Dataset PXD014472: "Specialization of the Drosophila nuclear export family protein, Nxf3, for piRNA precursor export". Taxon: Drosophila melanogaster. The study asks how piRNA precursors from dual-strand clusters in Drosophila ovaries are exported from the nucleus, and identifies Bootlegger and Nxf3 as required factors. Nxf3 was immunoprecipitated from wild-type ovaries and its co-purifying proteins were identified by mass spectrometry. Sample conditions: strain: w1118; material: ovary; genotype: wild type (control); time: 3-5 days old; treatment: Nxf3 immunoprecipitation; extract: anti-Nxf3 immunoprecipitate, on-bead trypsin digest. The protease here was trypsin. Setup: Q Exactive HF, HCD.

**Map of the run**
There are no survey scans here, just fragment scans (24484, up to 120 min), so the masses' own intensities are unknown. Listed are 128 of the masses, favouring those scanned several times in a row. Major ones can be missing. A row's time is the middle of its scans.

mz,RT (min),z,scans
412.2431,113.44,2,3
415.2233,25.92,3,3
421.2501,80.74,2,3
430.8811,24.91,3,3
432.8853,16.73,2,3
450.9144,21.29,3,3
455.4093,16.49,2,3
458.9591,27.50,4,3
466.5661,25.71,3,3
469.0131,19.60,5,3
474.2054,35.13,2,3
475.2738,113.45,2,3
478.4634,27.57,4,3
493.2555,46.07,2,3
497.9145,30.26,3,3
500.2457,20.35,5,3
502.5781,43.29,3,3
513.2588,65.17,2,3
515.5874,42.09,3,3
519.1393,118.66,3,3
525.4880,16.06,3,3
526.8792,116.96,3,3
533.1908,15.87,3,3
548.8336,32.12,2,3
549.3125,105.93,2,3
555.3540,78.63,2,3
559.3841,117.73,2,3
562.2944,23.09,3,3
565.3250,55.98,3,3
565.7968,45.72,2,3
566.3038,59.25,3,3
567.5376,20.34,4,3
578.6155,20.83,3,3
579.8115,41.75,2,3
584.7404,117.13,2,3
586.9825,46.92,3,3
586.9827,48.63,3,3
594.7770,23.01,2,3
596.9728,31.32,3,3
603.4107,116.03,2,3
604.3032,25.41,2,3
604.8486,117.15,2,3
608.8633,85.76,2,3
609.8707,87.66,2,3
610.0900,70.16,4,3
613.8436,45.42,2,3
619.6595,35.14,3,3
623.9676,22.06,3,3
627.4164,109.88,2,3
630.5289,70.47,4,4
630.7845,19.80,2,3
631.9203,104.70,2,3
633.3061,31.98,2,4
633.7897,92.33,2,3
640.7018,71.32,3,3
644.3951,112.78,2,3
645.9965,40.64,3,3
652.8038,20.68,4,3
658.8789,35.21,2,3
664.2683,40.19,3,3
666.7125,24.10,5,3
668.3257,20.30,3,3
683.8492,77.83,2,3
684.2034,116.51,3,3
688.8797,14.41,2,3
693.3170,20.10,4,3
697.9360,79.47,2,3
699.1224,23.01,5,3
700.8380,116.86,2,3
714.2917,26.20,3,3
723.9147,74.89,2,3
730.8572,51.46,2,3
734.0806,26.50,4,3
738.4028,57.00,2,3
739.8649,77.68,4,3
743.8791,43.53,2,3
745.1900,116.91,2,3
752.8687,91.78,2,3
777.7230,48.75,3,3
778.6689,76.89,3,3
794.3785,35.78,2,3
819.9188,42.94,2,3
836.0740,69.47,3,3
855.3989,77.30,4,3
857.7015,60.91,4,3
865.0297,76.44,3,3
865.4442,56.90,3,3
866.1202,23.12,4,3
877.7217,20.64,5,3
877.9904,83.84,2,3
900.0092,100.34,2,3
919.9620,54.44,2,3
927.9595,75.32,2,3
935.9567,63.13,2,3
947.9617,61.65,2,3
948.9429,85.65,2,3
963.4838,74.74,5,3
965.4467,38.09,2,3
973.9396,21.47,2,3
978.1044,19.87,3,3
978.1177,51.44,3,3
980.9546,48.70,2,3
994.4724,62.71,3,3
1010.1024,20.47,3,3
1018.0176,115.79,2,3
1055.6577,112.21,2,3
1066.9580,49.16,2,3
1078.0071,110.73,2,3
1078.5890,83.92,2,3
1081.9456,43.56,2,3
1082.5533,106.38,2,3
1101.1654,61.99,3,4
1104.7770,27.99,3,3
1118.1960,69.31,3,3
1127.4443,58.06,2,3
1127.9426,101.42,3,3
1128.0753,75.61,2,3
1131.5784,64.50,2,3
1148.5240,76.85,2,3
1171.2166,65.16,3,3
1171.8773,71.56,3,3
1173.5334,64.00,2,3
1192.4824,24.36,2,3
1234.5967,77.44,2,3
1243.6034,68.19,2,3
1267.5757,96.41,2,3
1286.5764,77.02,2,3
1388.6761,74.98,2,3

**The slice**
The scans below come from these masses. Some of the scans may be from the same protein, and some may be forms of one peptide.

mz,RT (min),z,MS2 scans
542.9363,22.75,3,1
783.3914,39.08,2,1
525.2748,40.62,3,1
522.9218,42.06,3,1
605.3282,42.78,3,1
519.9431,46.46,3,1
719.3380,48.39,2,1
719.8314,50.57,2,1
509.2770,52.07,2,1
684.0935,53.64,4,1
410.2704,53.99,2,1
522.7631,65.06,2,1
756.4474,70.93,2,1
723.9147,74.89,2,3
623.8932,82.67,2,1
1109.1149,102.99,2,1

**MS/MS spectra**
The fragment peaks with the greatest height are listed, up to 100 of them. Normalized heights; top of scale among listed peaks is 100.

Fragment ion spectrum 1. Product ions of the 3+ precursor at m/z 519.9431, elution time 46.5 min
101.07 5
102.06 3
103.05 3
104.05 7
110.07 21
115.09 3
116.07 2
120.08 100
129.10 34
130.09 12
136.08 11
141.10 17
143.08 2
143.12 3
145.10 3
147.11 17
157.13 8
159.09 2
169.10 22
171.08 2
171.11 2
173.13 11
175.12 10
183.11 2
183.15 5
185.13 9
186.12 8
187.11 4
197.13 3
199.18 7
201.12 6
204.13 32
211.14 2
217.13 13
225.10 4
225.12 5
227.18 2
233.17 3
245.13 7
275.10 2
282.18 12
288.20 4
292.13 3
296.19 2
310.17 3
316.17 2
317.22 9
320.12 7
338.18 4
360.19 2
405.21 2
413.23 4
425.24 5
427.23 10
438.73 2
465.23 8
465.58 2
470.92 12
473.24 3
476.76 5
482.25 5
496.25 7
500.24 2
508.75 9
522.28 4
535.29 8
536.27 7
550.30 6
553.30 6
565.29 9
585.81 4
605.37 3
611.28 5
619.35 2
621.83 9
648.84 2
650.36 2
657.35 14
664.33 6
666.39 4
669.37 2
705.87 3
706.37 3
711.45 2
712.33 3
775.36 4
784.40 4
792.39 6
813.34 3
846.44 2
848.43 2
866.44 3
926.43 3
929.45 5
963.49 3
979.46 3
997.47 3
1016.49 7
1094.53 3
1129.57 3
Leading candidate: FPALLSHQESMIGK
Confidence: 99%
From: Large ribosomal subunit protein uL1 (RpL10Ab, Q9VTP4)
Peak labels:
  101.07 Imm-Q
  102.06 Imm-E
  104.05 Imm-M
  110.07 Imm-H
  120.08 Imm-F
  129.10 y1-H2O
  130.09 y1-NH3
  141.10 int(PA-CO)
  143.12 int(IG-CO)
  147.11 y1
  157.13 int(AL-CO)
  169.10 int(PA)
  171.11 int(IG)
  173.13 int(LS-CO)
  183.11 int(LS-H2O)
  185.13 int(AL)
  186.12 y2-H2O
  187.11 y2-NH3
  199.18 int(LL-CO)
  201.12 int(LS)
  204.13 y2
  217.13 a2
  225.10 int(SH)
  227.18 int(LL)
  245.13 b2
  282.18 int(PAL)
  316.17 b3
  317.22 y3
  465.23 y8++
  470.92 y13+++
  500.24 y9-NH3++
  508.75 y9++
  535.29 y5
  565.29 y10++
  621.83 y11++
  648.84 y12-NH3++
  657.35 y12++
  664.33 y6
  705.87 y13++
  706.37 y13++ 13C
  775.36 y7-NH3
  792.39 y7
  929.45 y8
  1016.49 y9
  1129.57 y10

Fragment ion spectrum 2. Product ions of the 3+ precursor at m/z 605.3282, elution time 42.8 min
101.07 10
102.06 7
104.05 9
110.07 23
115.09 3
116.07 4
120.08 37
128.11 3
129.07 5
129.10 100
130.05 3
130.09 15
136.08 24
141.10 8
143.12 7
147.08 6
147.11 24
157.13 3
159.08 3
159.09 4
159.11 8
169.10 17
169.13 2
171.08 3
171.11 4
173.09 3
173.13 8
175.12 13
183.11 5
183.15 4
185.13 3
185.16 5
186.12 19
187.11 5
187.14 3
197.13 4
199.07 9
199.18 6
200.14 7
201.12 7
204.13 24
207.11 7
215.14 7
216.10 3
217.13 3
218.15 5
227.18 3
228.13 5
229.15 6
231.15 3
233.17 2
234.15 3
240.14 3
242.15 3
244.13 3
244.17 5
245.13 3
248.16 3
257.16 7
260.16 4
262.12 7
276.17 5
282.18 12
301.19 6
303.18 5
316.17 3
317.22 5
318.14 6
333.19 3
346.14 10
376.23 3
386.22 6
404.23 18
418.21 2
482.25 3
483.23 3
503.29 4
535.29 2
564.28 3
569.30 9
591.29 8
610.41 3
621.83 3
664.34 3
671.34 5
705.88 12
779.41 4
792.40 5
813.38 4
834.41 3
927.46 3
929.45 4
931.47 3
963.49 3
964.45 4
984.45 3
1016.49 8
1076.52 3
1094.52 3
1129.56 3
Against scan 1, the neutral mass is about 256.16 Da heavier. Shared peaks include that scan's y5, y6, y7, y8, y9, y10, y11++ and y13++.
Leading candidate: AGKFPALLSHQESMIGK
Confidence: 99%
From: Large ribosomal subunit protein uL1 (RpL10Ab, Q9VTP4)
Peak labels:
  101.07 a2
  102.06 Imm-E
  104.05 Imm-M
  110.07 Imm-H
  120.08 b3-H2O++
  129.07 b2
  129.10 y1-H2O
  130.09 y1-NH3
  147.11 y1
  159.11 y3++
  186.12 y2-H2O
  187.11 y2-NH3
  204.13 y2
  240.14 b3-NH3
  257.16 b3
  282.18 int(PAL)
  316.17 int(FPA)
  317.22 y3
  333.19 int(GKF)
  376.23 a4
  386.22 b4-H2O
  404.23 b4
  535.29 y5
  621.83 y11++
  664.34 y6
  705.88 y13++
  779.41 y14++
  792.40 y7
  929.45 y8
  1016.49 y9
  1129.56 y10

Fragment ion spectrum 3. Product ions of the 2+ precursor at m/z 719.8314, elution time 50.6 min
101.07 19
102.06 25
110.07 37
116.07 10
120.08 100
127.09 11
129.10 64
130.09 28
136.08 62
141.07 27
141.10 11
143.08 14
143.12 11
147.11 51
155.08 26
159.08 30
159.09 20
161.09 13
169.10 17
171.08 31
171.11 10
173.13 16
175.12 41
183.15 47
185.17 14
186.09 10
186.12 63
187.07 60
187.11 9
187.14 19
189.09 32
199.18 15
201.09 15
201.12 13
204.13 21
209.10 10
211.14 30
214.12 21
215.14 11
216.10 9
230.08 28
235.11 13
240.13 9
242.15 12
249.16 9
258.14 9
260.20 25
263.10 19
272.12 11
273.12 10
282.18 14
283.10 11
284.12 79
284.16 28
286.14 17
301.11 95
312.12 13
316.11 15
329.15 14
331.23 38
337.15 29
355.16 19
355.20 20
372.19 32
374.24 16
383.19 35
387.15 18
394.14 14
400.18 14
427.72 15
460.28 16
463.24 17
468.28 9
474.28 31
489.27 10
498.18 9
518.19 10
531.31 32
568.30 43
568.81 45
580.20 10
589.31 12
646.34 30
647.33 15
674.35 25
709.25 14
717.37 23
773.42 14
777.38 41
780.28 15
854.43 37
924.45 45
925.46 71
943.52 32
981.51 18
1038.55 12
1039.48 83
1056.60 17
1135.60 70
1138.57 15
Leading candidate: AN[Deamidated]NVDFMDAEALK
Confidence: 90%
Could also be: ANN[Deamidated]VDFMDAEALK (5%)
The site of the modification is ambiguous.
From: Large ribosomal subunit protein uL1 (RpL10Ab, Q9VTP4)
Peak labels, taking the likeliest candidate:
  102.06 Imm-E
  120.08 Imm-F
  129.10 y1-H2O
  130.09 y1-NH3
  147.11 y1
  159.08 a2
  187.07 b2
  260.20 y2
  272.12 int(AEA)
  273.12 a3
  283.10 b3-H2O
  301.11 b3
  316.11 int(DAE)
  329.15 int(N[Deamidated]NV)
  331.23 y3
  372.19 a4
  387.15 int(DAEA)
  394.14 int(DFM)
  400.18 b4
  460.28 y4
  498.18 b5-NH3
  531.31 y5
  646.34 y6
  777.38 y7
  924.45 y8
  1039.48 y9

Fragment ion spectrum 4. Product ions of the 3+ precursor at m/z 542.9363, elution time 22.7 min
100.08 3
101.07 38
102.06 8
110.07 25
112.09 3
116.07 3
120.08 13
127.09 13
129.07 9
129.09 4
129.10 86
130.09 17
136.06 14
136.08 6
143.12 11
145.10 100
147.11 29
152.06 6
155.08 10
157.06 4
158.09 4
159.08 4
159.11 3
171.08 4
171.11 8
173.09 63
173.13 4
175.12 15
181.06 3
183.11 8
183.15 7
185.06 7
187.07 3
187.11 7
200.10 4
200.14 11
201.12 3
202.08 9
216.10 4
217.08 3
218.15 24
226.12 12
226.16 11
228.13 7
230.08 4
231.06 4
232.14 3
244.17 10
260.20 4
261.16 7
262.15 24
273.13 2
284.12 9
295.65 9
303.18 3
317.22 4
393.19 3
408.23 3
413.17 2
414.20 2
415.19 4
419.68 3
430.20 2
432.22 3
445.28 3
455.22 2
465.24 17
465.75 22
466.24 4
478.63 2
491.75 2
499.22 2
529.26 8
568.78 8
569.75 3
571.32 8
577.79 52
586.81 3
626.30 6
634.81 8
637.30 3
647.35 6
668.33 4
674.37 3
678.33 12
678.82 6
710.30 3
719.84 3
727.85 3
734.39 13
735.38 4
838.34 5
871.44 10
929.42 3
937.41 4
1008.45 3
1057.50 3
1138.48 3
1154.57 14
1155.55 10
Leading candidate: TAVSNPGEHSAMQVAK
Confidence: 99%
From: Small ribosomal subunit protein mS29 (mRpS29, Q9W253)
Peak labels:
  101.07 Imm-Q
  102.06 Imm-E
  110.07 Imm-H
  129.10 y1-H2O
  130.09 y1-NH3
  143.12 int(AV-CO)
  145.10 a2
  147.11 y1
  155.08 b2-H2O
  159.08 int(SA)
  159.11 y3++
  171.11 int(AV)
  173.09 b2
  187.07 int(GE)
  187.11 int(VS)
  200.14 y2-H2O
  201.12 y2-NH3
  202.08 int(SN)
  218.15 y2
  228.13 int(QV)
  244.17 a3
  284.12 int(PGE)
  317.22 y3
  445.28 y4
  491.75 y9-H2O++
  529.26 y10++
  568.78 y11-H2O++
  577.79 y11++
  626.30 y12-NH3++
  634.81 y12++
  647.35 y6
  678.33 y13++
  727.85 y14++
  734.39 y7
  871.44 y8
  1057.50 y10
  1154.57 y11

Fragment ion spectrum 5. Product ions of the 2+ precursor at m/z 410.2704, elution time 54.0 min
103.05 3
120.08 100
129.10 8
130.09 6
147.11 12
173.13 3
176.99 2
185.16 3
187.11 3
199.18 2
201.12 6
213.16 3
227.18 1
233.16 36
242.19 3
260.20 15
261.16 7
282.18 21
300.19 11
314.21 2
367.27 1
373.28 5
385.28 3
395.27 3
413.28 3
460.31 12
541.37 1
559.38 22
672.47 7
Leading candidate: FLVSLLK
Confidence: 98%
From: Large ribosomal subunit protein uL1 (RpL10Ab, Q9VTP4)
Peak labels:
  120.08 Imm-F
  129.10 y1-H2O
  130.09 y1-NH3
  147.11 y1
  173.13 int(SL-CO)
  185.16 int(LV-CO)
  187.11 int(VS)
  199.18 int(LL-CO)
  201.12 int(SL)
  213.16 int(LV)
  227.18 int(LL)
  233.16 a2
  242.19 y2-H2O
  260.20 y2
  261.16 b2
  282.18 int(LVS-H2O)
  300.19 int(LVS)
  314.21 int(SLL)
  373.28 y3
  413.28 int(LVSL)
  460.31 y4
  541.37 y5-H2O
  559.38 y5
  672.47 y6

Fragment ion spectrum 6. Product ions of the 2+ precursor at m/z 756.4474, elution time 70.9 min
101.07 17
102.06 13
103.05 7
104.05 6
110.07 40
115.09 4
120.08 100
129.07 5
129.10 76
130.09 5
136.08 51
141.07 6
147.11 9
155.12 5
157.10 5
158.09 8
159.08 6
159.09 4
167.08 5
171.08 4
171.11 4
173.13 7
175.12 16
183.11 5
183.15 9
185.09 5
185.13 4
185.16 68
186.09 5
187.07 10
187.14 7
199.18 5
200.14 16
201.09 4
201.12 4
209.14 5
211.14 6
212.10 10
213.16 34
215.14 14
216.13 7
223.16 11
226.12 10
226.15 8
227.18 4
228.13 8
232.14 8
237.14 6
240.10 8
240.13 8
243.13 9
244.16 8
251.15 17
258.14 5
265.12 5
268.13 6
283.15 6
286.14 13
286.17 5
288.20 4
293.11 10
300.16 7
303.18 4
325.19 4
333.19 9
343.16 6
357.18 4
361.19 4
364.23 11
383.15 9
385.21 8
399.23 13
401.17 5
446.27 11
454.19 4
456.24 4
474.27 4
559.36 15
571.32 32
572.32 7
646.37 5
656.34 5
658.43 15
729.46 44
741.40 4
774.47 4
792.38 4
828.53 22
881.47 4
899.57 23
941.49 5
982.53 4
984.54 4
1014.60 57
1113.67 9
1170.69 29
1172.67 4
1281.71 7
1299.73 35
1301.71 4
Leading candidate: VIEGVDAVAVILGTR
Confidence: 99%
From: RH49505p (CG9471, Q8SWZ8)
Peak labels:
  102.06 Imm-E
  158.09 y1-NH3
  175.12 y1
  185.16 a2
  213.16 b2
  268.13 int(EGV-H2O)
  286.14 int(EGV)
  300.16 int(IEG)
  333.19 y3
  343.16 int(GVDA)
  357.18 int(DAVA)
  385.21 int(VDAV)
  399.23 b4
  401.17 int(EGVD)
  446.27 y4
  559.36 y5
  658.43 y6
  729.46 y7
  828.53 y8
  899.57 y9
  1014.60 y10
  1113.67 y11
  1170.69 y12
  1281.71 y13-H2O
  1299.73 y13

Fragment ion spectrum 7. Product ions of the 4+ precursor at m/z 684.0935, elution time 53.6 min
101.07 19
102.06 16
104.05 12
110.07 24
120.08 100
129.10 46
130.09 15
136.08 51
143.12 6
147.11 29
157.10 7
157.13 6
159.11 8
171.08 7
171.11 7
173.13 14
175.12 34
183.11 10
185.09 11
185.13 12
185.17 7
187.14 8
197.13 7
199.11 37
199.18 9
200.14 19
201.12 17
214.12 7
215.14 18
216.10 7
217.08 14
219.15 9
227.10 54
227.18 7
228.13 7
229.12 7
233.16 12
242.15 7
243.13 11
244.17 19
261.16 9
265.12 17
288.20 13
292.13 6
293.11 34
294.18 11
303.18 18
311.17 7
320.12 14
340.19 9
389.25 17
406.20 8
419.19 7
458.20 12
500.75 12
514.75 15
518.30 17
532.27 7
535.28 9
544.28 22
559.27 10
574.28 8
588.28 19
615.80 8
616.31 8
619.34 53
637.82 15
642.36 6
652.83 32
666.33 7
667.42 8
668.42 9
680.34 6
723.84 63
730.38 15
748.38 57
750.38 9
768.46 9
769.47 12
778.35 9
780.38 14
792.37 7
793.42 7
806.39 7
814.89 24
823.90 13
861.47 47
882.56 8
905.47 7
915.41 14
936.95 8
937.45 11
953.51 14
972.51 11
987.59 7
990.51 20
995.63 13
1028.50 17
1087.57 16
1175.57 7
Leading candidate: TDISSHHHIFVGDLSPEIETETLR
Confidence: 99%
From: RE71384p (Rox8, Q8SZP5)
Peak labels:
  102.06 Imm-E
  110.07 Imm-H
  120.08 Imm-F
  129.10 int(VG-CO)
  157.10 int(VG)
  173.13 int(IS-CO)
  175.12 y1
  183.11 int(IS-H2O)
  185.09 int(SP)
  187.14 int(TL-CO)
  197.13 int(TL-H2O)
  199.11 int(PE-CO)
  201.12 int(IS)
  215.14 int(TL)
  217.08 b2
  227.10 int(PE)
  229.12 int(DI)
  233.16 int(IF-CO)
  243.13 int(EI)
  261.16 int(IF)
  288.20 y2
  340.19 int(PEI)
  389.25 y3
  419.19 int(FVGD)
  458.20 b8++
  514.75 b9++
  518.30 y4
  535.28 y9-H2O++
  544.28 y9++
  588.28 b10++
  619.34 y5
  637.82 b11++
  666.33 b12++
  723.84 b13++
  730.38 y13++
  748.38 y6
  778.35 b7
  780.38 b14++
  814.89 b15-H2O++
  823.90 b15++
  861.47 y7
  915.41 b8
  936.95 b17++
  937.45 b17++ 13C
  972.51 y8-H2O
  990.51 y8
  1028.50 b9
  1087.57 y9
  1175.57 b10

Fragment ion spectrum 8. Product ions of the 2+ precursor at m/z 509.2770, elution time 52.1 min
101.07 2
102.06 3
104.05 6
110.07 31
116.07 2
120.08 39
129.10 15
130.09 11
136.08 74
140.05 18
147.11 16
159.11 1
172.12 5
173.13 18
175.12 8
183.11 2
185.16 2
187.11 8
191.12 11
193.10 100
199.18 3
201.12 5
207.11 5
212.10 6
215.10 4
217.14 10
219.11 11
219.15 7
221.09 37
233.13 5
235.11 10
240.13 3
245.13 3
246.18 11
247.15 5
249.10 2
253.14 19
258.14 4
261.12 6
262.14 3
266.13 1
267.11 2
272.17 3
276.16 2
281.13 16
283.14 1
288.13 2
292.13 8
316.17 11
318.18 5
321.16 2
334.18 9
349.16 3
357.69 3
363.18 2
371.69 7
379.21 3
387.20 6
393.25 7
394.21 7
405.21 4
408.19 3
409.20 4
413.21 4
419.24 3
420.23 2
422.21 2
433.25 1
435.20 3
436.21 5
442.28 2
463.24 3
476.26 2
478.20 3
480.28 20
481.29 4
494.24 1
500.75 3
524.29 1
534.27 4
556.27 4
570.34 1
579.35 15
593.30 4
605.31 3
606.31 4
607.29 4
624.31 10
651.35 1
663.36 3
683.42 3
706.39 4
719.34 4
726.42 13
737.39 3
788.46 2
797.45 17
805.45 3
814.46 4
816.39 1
Leading candidate: GYAFVSFVK
Confidence: 99%
From: RE71384p (Rox8, Q8SZP5)
Peak labels:
  120.08 Imm-F
  129.10 y1-H2O
  130.09 y1-NH3
  136.08 Imm-Y
  147.11 y1
  159.11 int(VS-CO)
  187.11 int(VS)
  191.12 int(AF-CO)
  193.10 a2
  207.11 int(YA-CO)
  219.11 int(AF)
  219.15 int(FV-CO)
  221.09 b2
  235.11 int(YA)
  246.18 y2
  247.15 int(FV)
  292.13 b3
  316.17 int(FVS-H2O)
  318.18 int(AFV)
  334.18 int(FVS)
  393.25 y3
  433.25 int(VSFV)
  480.28 y4
  579.35 y5
  607.29 b6-H2O
  726.42 y6
  797.45 y7

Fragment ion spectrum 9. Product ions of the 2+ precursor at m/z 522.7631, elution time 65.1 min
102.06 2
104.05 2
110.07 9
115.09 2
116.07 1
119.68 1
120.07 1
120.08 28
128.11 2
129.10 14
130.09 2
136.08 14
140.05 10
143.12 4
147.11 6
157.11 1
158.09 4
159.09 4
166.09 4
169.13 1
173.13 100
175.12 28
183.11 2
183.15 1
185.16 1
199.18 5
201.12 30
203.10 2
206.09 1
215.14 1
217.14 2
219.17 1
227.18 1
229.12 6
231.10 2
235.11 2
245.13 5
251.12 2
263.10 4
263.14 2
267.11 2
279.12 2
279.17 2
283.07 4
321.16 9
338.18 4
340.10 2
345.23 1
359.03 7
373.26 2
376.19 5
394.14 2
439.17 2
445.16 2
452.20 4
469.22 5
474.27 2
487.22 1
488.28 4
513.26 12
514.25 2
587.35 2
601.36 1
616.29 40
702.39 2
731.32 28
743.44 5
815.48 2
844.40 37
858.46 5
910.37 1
Leading candidate: SLLDFMYR
Confidence: 99%
From: Protein tramtrack, alpha isoform (ttk, P42282)
Peak labels:
  104.05 Imm-M
  120.08 Imm-F
  136.08 Imm-Y
  157.11 y1-H2O
  158.09 y1-NH3
  173.13 a2
  175.12 y1
  183.11 b2-H2O
  199.18 int(LL-CO)
  201.12 b2
  227.18 int(LL)
  229.12 int(LD)
  235.11 int(DF-CO)
  251.12 int(FM-CO)
  263.10 int(DF)
  279.12 int(FM)
  321.16 y2-NH3
  338.18 y2
  376.19 int(LDF)
  394.14 int(DFM)
  452.20 y3-NH3
  469.22 y3
  514.25 parent-NH3++
  616.29 y4
  731.32 y5
  844.40 y6

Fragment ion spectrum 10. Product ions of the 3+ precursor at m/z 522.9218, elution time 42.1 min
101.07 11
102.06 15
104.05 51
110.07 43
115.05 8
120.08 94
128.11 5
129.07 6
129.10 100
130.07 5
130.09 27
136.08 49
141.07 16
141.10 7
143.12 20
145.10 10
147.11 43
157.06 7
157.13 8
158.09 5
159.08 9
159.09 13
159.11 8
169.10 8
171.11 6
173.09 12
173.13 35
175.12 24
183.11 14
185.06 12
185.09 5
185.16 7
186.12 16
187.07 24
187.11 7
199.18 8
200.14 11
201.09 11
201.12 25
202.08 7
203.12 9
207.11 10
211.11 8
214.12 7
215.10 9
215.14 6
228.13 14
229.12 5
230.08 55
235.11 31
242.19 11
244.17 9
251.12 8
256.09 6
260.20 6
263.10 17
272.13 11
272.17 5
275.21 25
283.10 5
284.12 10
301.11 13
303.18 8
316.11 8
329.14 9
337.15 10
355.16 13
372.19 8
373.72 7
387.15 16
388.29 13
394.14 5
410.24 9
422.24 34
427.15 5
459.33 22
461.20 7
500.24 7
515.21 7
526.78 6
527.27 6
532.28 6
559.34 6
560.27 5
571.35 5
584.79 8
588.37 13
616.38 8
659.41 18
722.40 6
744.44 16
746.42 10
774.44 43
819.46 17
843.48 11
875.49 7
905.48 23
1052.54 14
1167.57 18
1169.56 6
Relative to scan 3, this peptide measures about 128.10 Da heavier. Recurring here: that scan's b2, b3 and y1. Moved by the same mass: that scan's y2 to 388.29 (y3 here), y3 to 459.33 (y4 here), y4 to 588.37 (y5 here), y5 to 659.41 (y6 here), y6 to 774.44 (y7 here).
Leading candidate: AN[Deamidated]NVDFMDAEALKK
Confidence: 98%
From: Large ribosomal subunit protein uL1 (RpL10Ab, Q9VTP4)
Peak labels:
  102.06 Imm-E
  104.05 Imm-M
  120.08 Imm-F
  129.10 y1-H2O
  130.09 y1-NH3
  147.11 y1
  159.08 a2
  187.07 b2
  272.13 int(AEA)
  275.21 y2
  283.10 b3-H2O
  301.11 b3
  316.11 int(DAE)
  329.14 int(N[Deamidated]NV)
  387.15 int(DAEA)
  388.29 y3
  394.14 int(DFM)
  459.33 y4
  515.21 b5
  526.78 y9++
  527.27 y9++ 13C
  571.35 y5-NH3
  588.37 y5
  659.41 y6
  774.44 y7
  905.48 y8
  1052.54 y9
  1167.57 y10

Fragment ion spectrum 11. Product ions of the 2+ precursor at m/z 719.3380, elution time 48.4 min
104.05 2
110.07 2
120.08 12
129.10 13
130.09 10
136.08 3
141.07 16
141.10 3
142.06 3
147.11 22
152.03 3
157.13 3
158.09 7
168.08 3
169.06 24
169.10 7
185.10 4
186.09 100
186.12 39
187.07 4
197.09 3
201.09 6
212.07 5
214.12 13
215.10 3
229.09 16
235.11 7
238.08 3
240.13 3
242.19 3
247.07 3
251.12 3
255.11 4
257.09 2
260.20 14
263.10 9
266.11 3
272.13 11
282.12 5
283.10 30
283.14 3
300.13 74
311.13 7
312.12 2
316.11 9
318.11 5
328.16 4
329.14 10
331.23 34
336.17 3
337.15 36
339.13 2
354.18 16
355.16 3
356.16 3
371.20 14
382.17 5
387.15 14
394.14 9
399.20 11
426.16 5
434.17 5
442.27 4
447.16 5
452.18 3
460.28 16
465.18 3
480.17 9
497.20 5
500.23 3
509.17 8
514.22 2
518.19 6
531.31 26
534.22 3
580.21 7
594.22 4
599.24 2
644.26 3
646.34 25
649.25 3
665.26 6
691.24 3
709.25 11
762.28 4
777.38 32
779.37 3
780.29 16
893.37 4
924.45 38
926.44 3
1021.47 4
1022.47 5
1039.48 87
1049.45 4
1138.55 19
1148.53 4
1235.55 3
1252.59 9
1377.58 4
Relative to scan 3, this peptide measures about 0.99 Da lighter. The peaks in common include that scan's y2, y3, y4, y5, y6, y7, y8 and y9. Moved by the same mass: that scan's b2 to 186.09, b3 to 300.13, b4 to 399.20.
Leading candidate: ANNVDFMDAEALK
Confidence: 99%
From: Large ribosomal subunit protein uL1 (RpL10Ab, Q9VTP4)
Peak labels:
  104.05 Imm-M
  120.08 Imm-F
  129.10 y1-H2O
  130.09 y1-NH3
  147.11 y1
  158.09 a2
  168.08 b2-H2O
  169.06 b2-NH3
  186.09 b2
  186.12 int(NV-CO)
  187.07 int(DA)
  201.09 int(AE)
  214.12 int(NV)
  215.10 int(VD)
  229.09 int(NN)
  235.11 int(DF-CO)
  242.19 y2-H2O
  247.07 int(MD)
  260.20 y2
  263.10 int(DF)
  282.12 b3-H2O
  283.10 b3-NH3
  300.13 b3
  316.11 int(DAE)
  318.11 int(MDA)
  328.16 int(NNV)
  329.14 int(NVD)
  331.23 y3
  371.20 a4
  382.17 b4-NH3
  387.15 int(DAEA)
  394.14 int(DFM)
  399.20 b4
  442.27 y4-H2O
  447.16 int(MDAE)
  460.28 y4
  465.18 int(FMDA)
  497.20 b5-NH3
  509.17 int(DFMD)
  514.22 b5
  531.31 y5
  644.26 b6-NH3
  646.34 y6
  777.38 y7
  924.45 y8
  1021.47 y9-H2O
  1022.47 y9-H2O 13C
  1039.48 y9
  1138.55 y10
  1252.59 y11

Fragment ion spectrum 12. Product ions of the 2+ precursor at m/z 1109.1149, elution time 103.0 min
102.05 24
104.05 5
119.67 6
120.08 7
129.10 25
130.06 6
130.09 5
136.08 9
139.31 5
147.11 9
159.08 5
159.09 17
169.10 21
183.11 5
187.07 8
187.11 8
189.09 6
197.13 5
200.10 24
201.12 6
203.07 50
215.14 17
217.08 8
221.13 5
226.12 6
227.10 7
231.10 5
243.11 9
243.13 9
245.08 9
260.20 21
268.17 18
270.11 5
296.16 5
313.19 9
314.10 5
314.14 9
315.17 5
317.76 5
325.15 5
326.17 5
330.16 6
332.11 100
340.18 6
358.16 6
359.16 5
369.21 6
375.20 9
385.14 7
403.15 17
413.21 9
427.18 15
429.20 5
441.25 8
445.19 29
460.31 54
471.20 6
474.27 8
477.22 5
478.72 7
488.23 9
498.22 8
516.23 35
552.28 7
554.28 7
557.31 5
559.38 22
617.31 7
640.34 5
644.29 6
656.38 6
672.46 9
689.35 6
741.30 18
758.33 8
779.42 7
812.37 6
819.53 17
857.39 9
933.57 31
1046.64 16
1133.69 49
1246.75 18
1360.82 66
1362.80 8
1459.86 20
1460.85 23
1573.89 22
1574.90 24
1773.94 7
Compared with scan 5, the neutral mass is about 1397.69 Da heavier. Recurring here: that scan's y1, y2, y4, y5 and y6.
Leading candidate: SDELAQNVNLSINFLVSLLK
Confidence: 99%
From: Large ribosomal subunit protein uL1 (RpL10Ab, Q9VTP4)
Peak labels:
  102.05 Imm-E
  120.08 Imm-F
  129.10 y1-H2O
  130.09 y1-NH3
  147.11 y1
  169.10 int(VS-H2O)
  183.11 int(LS-H2O)
  187.11 int(VS)
  200.10 int(AQ)
  201.12 int(LS)
  203.07 b2
  215.14 int(EL-CO)
  217.08 int(DE-CO)
  243.11 int(QN)
  243.13 int(EL)
  245.08 int(DE)
  260.20 y2
  313.19 int(LAQ)
  314.10 b3-H2O
  314.14 int(AQN)
  315.17 int(NLS)
  332.11 b3
  358.16 int(DEL)
  375.20 int(INF)
  413.21 int(AQNV)
  427.18 b4-H2O
  429.20 int(DELA)
  441.25 int(NVNL)
  445.19 b4
  460.31 y4
  474.27 int(NFLV)
  498.22 b5-H2O
  516.23 b5
  559.38 y5
  644.29 b6
  672.46 y6
  741.30 b7-NH3
  758.33 b7
  819.53 y7
  857.39 b8
  933.57 y8
  1046.64 y9
  1133.69 y10
  1360.82 y12

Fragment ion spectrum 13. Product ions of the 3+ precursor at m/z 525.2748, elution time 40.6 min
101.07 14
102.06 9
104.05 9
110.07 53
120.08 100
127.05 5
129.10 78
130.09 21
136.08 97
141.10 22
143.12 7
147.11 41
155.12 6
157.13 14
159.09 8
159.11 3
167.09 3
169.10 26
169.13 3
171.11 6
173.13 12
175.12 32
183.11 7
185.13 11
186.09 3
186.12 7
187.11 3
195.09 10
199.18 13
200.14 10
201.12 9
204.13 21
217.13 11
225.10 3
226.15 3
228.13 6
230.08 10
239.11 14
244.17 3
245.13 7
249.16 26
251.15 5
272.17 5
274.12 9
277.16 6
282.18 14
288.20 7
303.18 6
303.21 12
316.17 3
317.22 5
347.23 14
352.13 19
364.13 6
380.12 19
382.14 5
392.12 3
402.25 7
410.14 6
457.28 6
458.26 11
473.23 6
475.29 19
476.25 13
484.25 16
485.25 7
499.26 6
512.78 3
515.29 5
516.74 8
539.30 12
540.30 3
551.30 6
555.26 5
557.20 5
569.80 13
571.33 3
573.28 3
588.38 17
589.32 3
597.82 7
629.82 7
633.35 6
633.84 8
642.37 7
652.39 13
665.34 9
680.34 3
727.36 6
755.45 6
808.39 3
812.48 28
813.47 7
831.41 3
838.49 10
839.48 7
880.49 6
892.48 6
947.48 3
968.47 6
Relative to scan 1, the neutral mass is about 16.00 Da heavier. Recurring here: scan 1's b2, b3, y1, y2 and y3. Moved by the same mass, divided by the ion's charge: scan 1's y5 to 551.30, y6 to 680.34, y7 to 808.39, y8++ to 473.23, y9++ to 516.74.
Leading candidate: FPALLSHQESM[Oxidation]IGK
Confidence: 99%
From: Large ribosomal subunit protein uL1 (RpL10Ab, Q9VTP4)
Peak labels:
  101.07 Imm-Q
  102.06 Imm-E
  104.05 Imm-M
  110.07 Imm-H
  120.08 Imm-F
  129.10 y1-H2O
  130.09 y1-NH3
  147.11 y1
  159.11 y3++
  186.12 y2-H2O
  187.11 y2-NH3
  204.13 y2
  217.13 a2
  245.13 b2
  282.18 int(PAL)
  316.17 b3
  317.22 y3
  473.23 y8++
  476.25 y13+++
  516.74 y9++
  551.30 y5
  573.28 y10++
  597.82 y11-CH4SO++
  629.82 y11++
  633.35 y12-CH4SO++
  633.84 y12-CH4SO++ 13C
  665.34 y12++
  680.34 y6
  808.39 y7

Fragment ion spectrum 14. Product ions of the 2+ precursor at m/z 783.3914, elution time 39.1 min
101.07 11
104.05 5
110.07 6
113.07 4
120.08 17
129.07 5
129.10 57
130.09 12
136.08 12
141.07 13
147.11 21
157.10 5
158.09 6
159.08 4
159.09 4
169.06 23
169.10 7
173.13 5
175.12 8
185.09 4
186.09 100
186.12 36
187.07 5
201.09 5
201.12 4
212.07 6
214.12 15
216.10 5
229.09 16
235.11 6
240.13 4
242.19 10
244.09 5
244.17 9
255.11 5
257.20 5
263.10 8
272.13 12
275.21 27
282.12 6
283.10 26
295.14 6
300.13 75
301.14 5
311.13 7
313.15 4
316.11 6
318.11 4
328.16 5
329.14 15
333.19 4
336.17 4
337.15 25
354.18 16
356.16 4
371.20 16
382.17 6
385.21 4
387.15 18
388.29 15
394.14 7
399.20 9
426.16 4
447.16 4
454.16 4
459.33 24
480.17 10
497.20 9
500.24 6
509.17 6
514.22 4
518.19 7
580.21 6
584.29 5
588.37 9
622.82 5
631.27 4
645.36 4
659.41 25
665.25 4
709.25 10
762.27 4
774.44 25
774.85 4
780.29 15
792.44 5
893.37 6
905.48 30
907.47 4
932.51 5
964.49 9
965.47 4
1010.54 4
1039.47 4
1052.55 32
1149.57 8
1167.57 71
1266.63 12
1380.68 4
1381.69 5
Compared with scan 10, this peptide measures about 0.98 Da lighter. The peaks in common include scan 10's y3, y4, y5, y6, y7, y8, y9 and y10. Shifted by that mass: scan 10's b5 to 514.22.
Leading candidate: ANNVDFMDAEALKK
Confidence: 99%
From: Large ribosomal subunit protein uL1 (RpL10Ab, Q9VTP4)
Peak labels:
  104.05 Imm-M
  120.08 Imm-F
  129.10 y1-H2O
  130.09 y1-NH3
  147.11 y1
  158.09 a2
  159.08 int(DA-CO)
  169.06 b2-NH3
  186.09 b2
  186.12 int(NV-CO)
  187.07 int(DA)
  201.09 int(AE)
  214.12 int(NV)
  229.09 int(NN)
  235.11 int(DF-CO)
  242.19 int(LK)
  257.20 y2-H2O
  263.10 int(DF)
  272.13 a3
  275.21 y2
  282.12 b3-H2O
  283.10 b3-NH3
  300.13 b3
  316.11 int(DAE)
  318.11 int(MDA)
  328.16 int(NNV)
  329.14 int(NVD)
  371.20 a4
  382.17 b4-NH3
  385.21 int(AEAL)
  387.15 int(DAEA)
  388.29 y3
  394.14 int(DFM)
  399.20 b4
  447.16 int(MDAE)
  459.33 y4
  497.20 b5-NH3
  509.17 int(DFMD)
  514.22 b5
  584.29 y10++
  588.37 y5
  659.41 y6
  774.44 y7
  905.48 y8
  1052.55 y9
  1149.57 y10-H2O
  1167.57 y10
  1266.63 y11
  1380.68 y12
  1381.69 y12 13C

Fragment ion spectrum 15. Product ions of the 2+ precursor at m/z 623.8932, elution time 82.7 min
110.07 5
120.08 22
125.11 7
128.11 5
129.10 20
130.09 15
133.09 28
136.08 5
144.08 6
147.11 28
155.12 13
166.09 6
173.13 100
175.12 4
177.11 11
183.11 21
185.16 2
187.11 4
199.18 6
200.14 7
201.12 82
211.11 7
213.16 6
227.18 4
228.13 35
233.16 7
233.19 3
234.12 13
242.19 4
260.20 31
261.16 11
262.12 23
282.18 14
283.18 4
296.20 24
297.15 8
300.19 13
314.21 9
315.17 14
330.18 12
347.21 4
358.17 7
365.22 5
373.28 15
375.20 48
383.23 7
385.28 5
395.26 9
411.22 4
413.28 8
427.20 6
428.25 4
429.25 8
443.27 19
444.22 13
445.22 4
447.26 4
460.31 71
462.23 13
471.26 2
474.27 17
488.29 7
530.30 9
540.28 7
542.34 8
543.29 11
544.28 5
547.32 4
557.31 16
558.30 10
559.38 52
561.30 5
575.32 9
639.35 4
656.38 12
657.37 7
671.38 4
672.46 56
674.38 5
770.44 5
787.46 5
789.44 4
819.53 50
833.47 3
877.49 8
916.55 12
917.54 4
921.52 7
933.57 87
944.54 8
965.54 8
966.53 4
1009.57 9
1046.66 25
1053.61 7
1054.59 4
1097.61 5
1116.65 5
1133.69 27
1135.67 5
Compared with scan 5, this peptide measures about 427.25 Da heavier. Shared peaks include scan 5's y1, y2, y3, y4, y5 and y6.
Leading candidate: LSINFLVSLLK
Confidence: 65%
Could also be: ISINFLVSLLK (30%)
I/L variants: identical fragment masses.
From: Large ribosomal subunit protein uL1 (RpL10Ab, Q9VTP4)
Peak labels, taking the likeliest candidate:
  120.08 Imm-F
  129.10 y1-H2O
  130.09 y1-NH3
  147.11 y1
  173.13 a2
  183.11 b2-H2O
  185.16 int(LV-CO)
  187.11 int(VS)
  199.18 int(LL-CO)
  200.14 int(IN-CO)
  201.12 b2
  213.16 int(LV)
  227.18 int(LL)
  228.13 int(IN)
  233.16 int(FL-CO)
  234.12 int(NF-CO)
  242.19 y2-H2O
  260.20 y2
  261.16 int(FL)
  262.12 int(NF)
  282.18 int(LVS-H2O)
  296.20 b3-H2O
  297.15 int(SIN-H2O)
  300.19 int(LVS)
  314.21 b3
  315.17 int(SIN)
  373.28 y3
  375.20 int(INF)
  411.22 b4-NH3
  413.28 int(LVSL)
  428.25 b4
  447.26 int(FLVS)
  460.31 y4
  462.23 int(SINF)
  474.27 int(NFLV)
  488.29 int(INFL)
  547.32 a5
  557.31 b5-H2O
  559.38 y5
  575.32 b5
  671.38 b6-NH3
  672.46 y6
  770.44 b7-NH3
  819.53 y7
  916.55 y8-NH3
  933.57 y8
  1046.66 y9
  1116.65 y10-NH3
  1133.69 y10

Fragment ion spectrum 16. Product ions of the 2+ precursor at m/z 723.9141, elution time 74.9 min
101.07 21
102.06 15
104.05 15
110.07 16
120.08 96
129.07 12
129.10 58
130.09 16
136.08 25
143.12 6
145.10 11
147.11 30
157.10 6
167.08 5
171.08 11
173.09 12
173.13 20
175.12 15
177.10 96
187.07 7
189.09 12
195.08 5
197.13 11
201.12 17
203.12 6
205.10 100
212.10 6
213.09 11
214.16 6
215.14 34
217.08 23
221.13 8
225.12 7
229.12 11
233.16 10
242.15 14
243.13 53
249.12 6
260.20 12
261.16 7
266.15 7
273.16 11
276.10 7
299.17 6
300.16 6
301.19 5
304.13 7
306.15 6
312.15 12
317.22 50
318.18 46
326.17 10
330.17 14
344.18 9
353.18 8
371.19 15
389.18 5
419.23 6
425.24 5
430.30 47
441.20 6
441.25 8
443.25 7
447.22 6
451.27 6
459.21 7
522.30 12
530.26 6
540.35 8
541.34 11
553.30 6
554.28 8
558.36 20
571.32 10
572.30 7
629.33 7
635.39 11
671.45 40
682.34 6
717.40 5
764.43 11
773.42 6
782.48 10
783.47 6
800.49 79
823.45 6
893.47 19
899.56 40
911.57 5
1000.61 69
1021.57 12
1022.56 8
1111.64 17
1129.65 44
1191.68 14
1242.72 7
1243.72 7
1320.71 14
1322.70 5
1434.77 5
Leading candidate: GFLETVELQIGLK
Confidence: 99%
From: Large ribosomal subunit protein uL1 (RpL10Ab, Q9VTP4)
Peak labels:
  101.07 Imm-Q
  102.06 Imm-E
  120.08 Imm-F
  129.10 y1-H2O
  130.09 y1-NH3
  147.11 y1
  173.13 int(TV-CO)
  177.10 a2
  201.12 int(TV)
  205.10 b2
  214.16 int(LQ-CO)
  215.14 int(LE-CO)
  225.12 int(LE-H2O)
  229.12 int(VE)
  233.16 int(FL-CO)
  242.15 int(LQ)
  243.13 int(LE)
  260.20 y2
  261.16 int(FL)
  299.17 int(QIG)
  312.15 int(ETV-H2O)
  317.22 y3
  318.18 b3
  326.17 int(LET-H2O)
  330.17 int(ETV)
  344.18 int(LET)
  353.18 int(ELQ-H2O)
  371.19 int(ELQ)
  419.23 a4
  430.30 y4
  443.25 int(LETV)
  447.22 b4
  459.21 int(ETVE)
  530.26 b5-H2O
  558.36 y5
  629.33 b6-H2O
  671.45 y6
  782.48 y7-H2O
  783.47 y7-NH3
  800.49 y7
  899.56 y8
  1000.61 y9
  1111.64 y10-H2O
  1129.65 y10

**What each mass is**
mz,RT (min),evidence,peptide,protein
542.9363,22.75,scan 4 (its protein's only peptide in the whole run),TAVSNPGEHSAMQVAK,mRpS29 (rests on one peptide)
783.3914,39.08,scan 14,ANNVDFMDAEALKK,RpL10Ab
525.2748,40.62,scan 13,FPALLSHQESM[Oxidation]IGK,RpL10Ab
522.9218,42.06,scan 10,AN[Deamidated]NVDFMDAEALKK,RpL10Ab
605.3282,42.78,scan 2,AGKFPALLSHQESMIGK,RpL10Ab
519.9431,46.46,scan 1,FPALLSHQESMIGK,RpL10Ab
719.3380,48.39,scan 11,ANNVDFMDAEALK,RpL10Ab
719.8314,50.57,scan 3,AN[Deamidated]NVDFMDAEALK (site uncertain),RpL10Ab
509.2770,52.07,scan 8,GYAFVSFVK,Rox8
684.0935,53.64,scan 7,TDISSHHHIFVGDLSPEIETETLR,Rox8
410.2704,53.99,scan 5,FLVSLLK,RpL10Ab
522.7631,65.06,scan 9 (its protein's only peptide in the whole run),SLLDFMYR,ttk (rests on one peptide)
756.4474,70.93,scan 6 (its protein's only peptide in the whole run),VIEGVDAVAVILGTR,RH49505p (Q8SWZ8) (rests on one peptide)
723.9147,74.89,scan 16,GFLETVELQIGLK,RpL10Ab
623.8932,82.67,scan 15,LSINFLVSLLK (I or L uncertain),RpL10Ab
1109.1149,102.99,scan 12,SDELAQNVNLSINFLVSLLK,RpL10Ab

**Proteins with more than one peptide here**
- Scans 1, 2, 3, 5, 10, 11, 12, 13, 14, 15 and 16: 8 peptides of Large ribosomal subunit protein uL1 (RpL10Ab, Q9VTP4). These scans cover residues 27-39, 79-92, 131-147 and 176-195 of its 217 residues.
- Scans 7 and 8: 2 peptides of RE71384p (Rox8, Q8SZP5). These scans cover residues 89-112 and 137-145 of its 470 residues.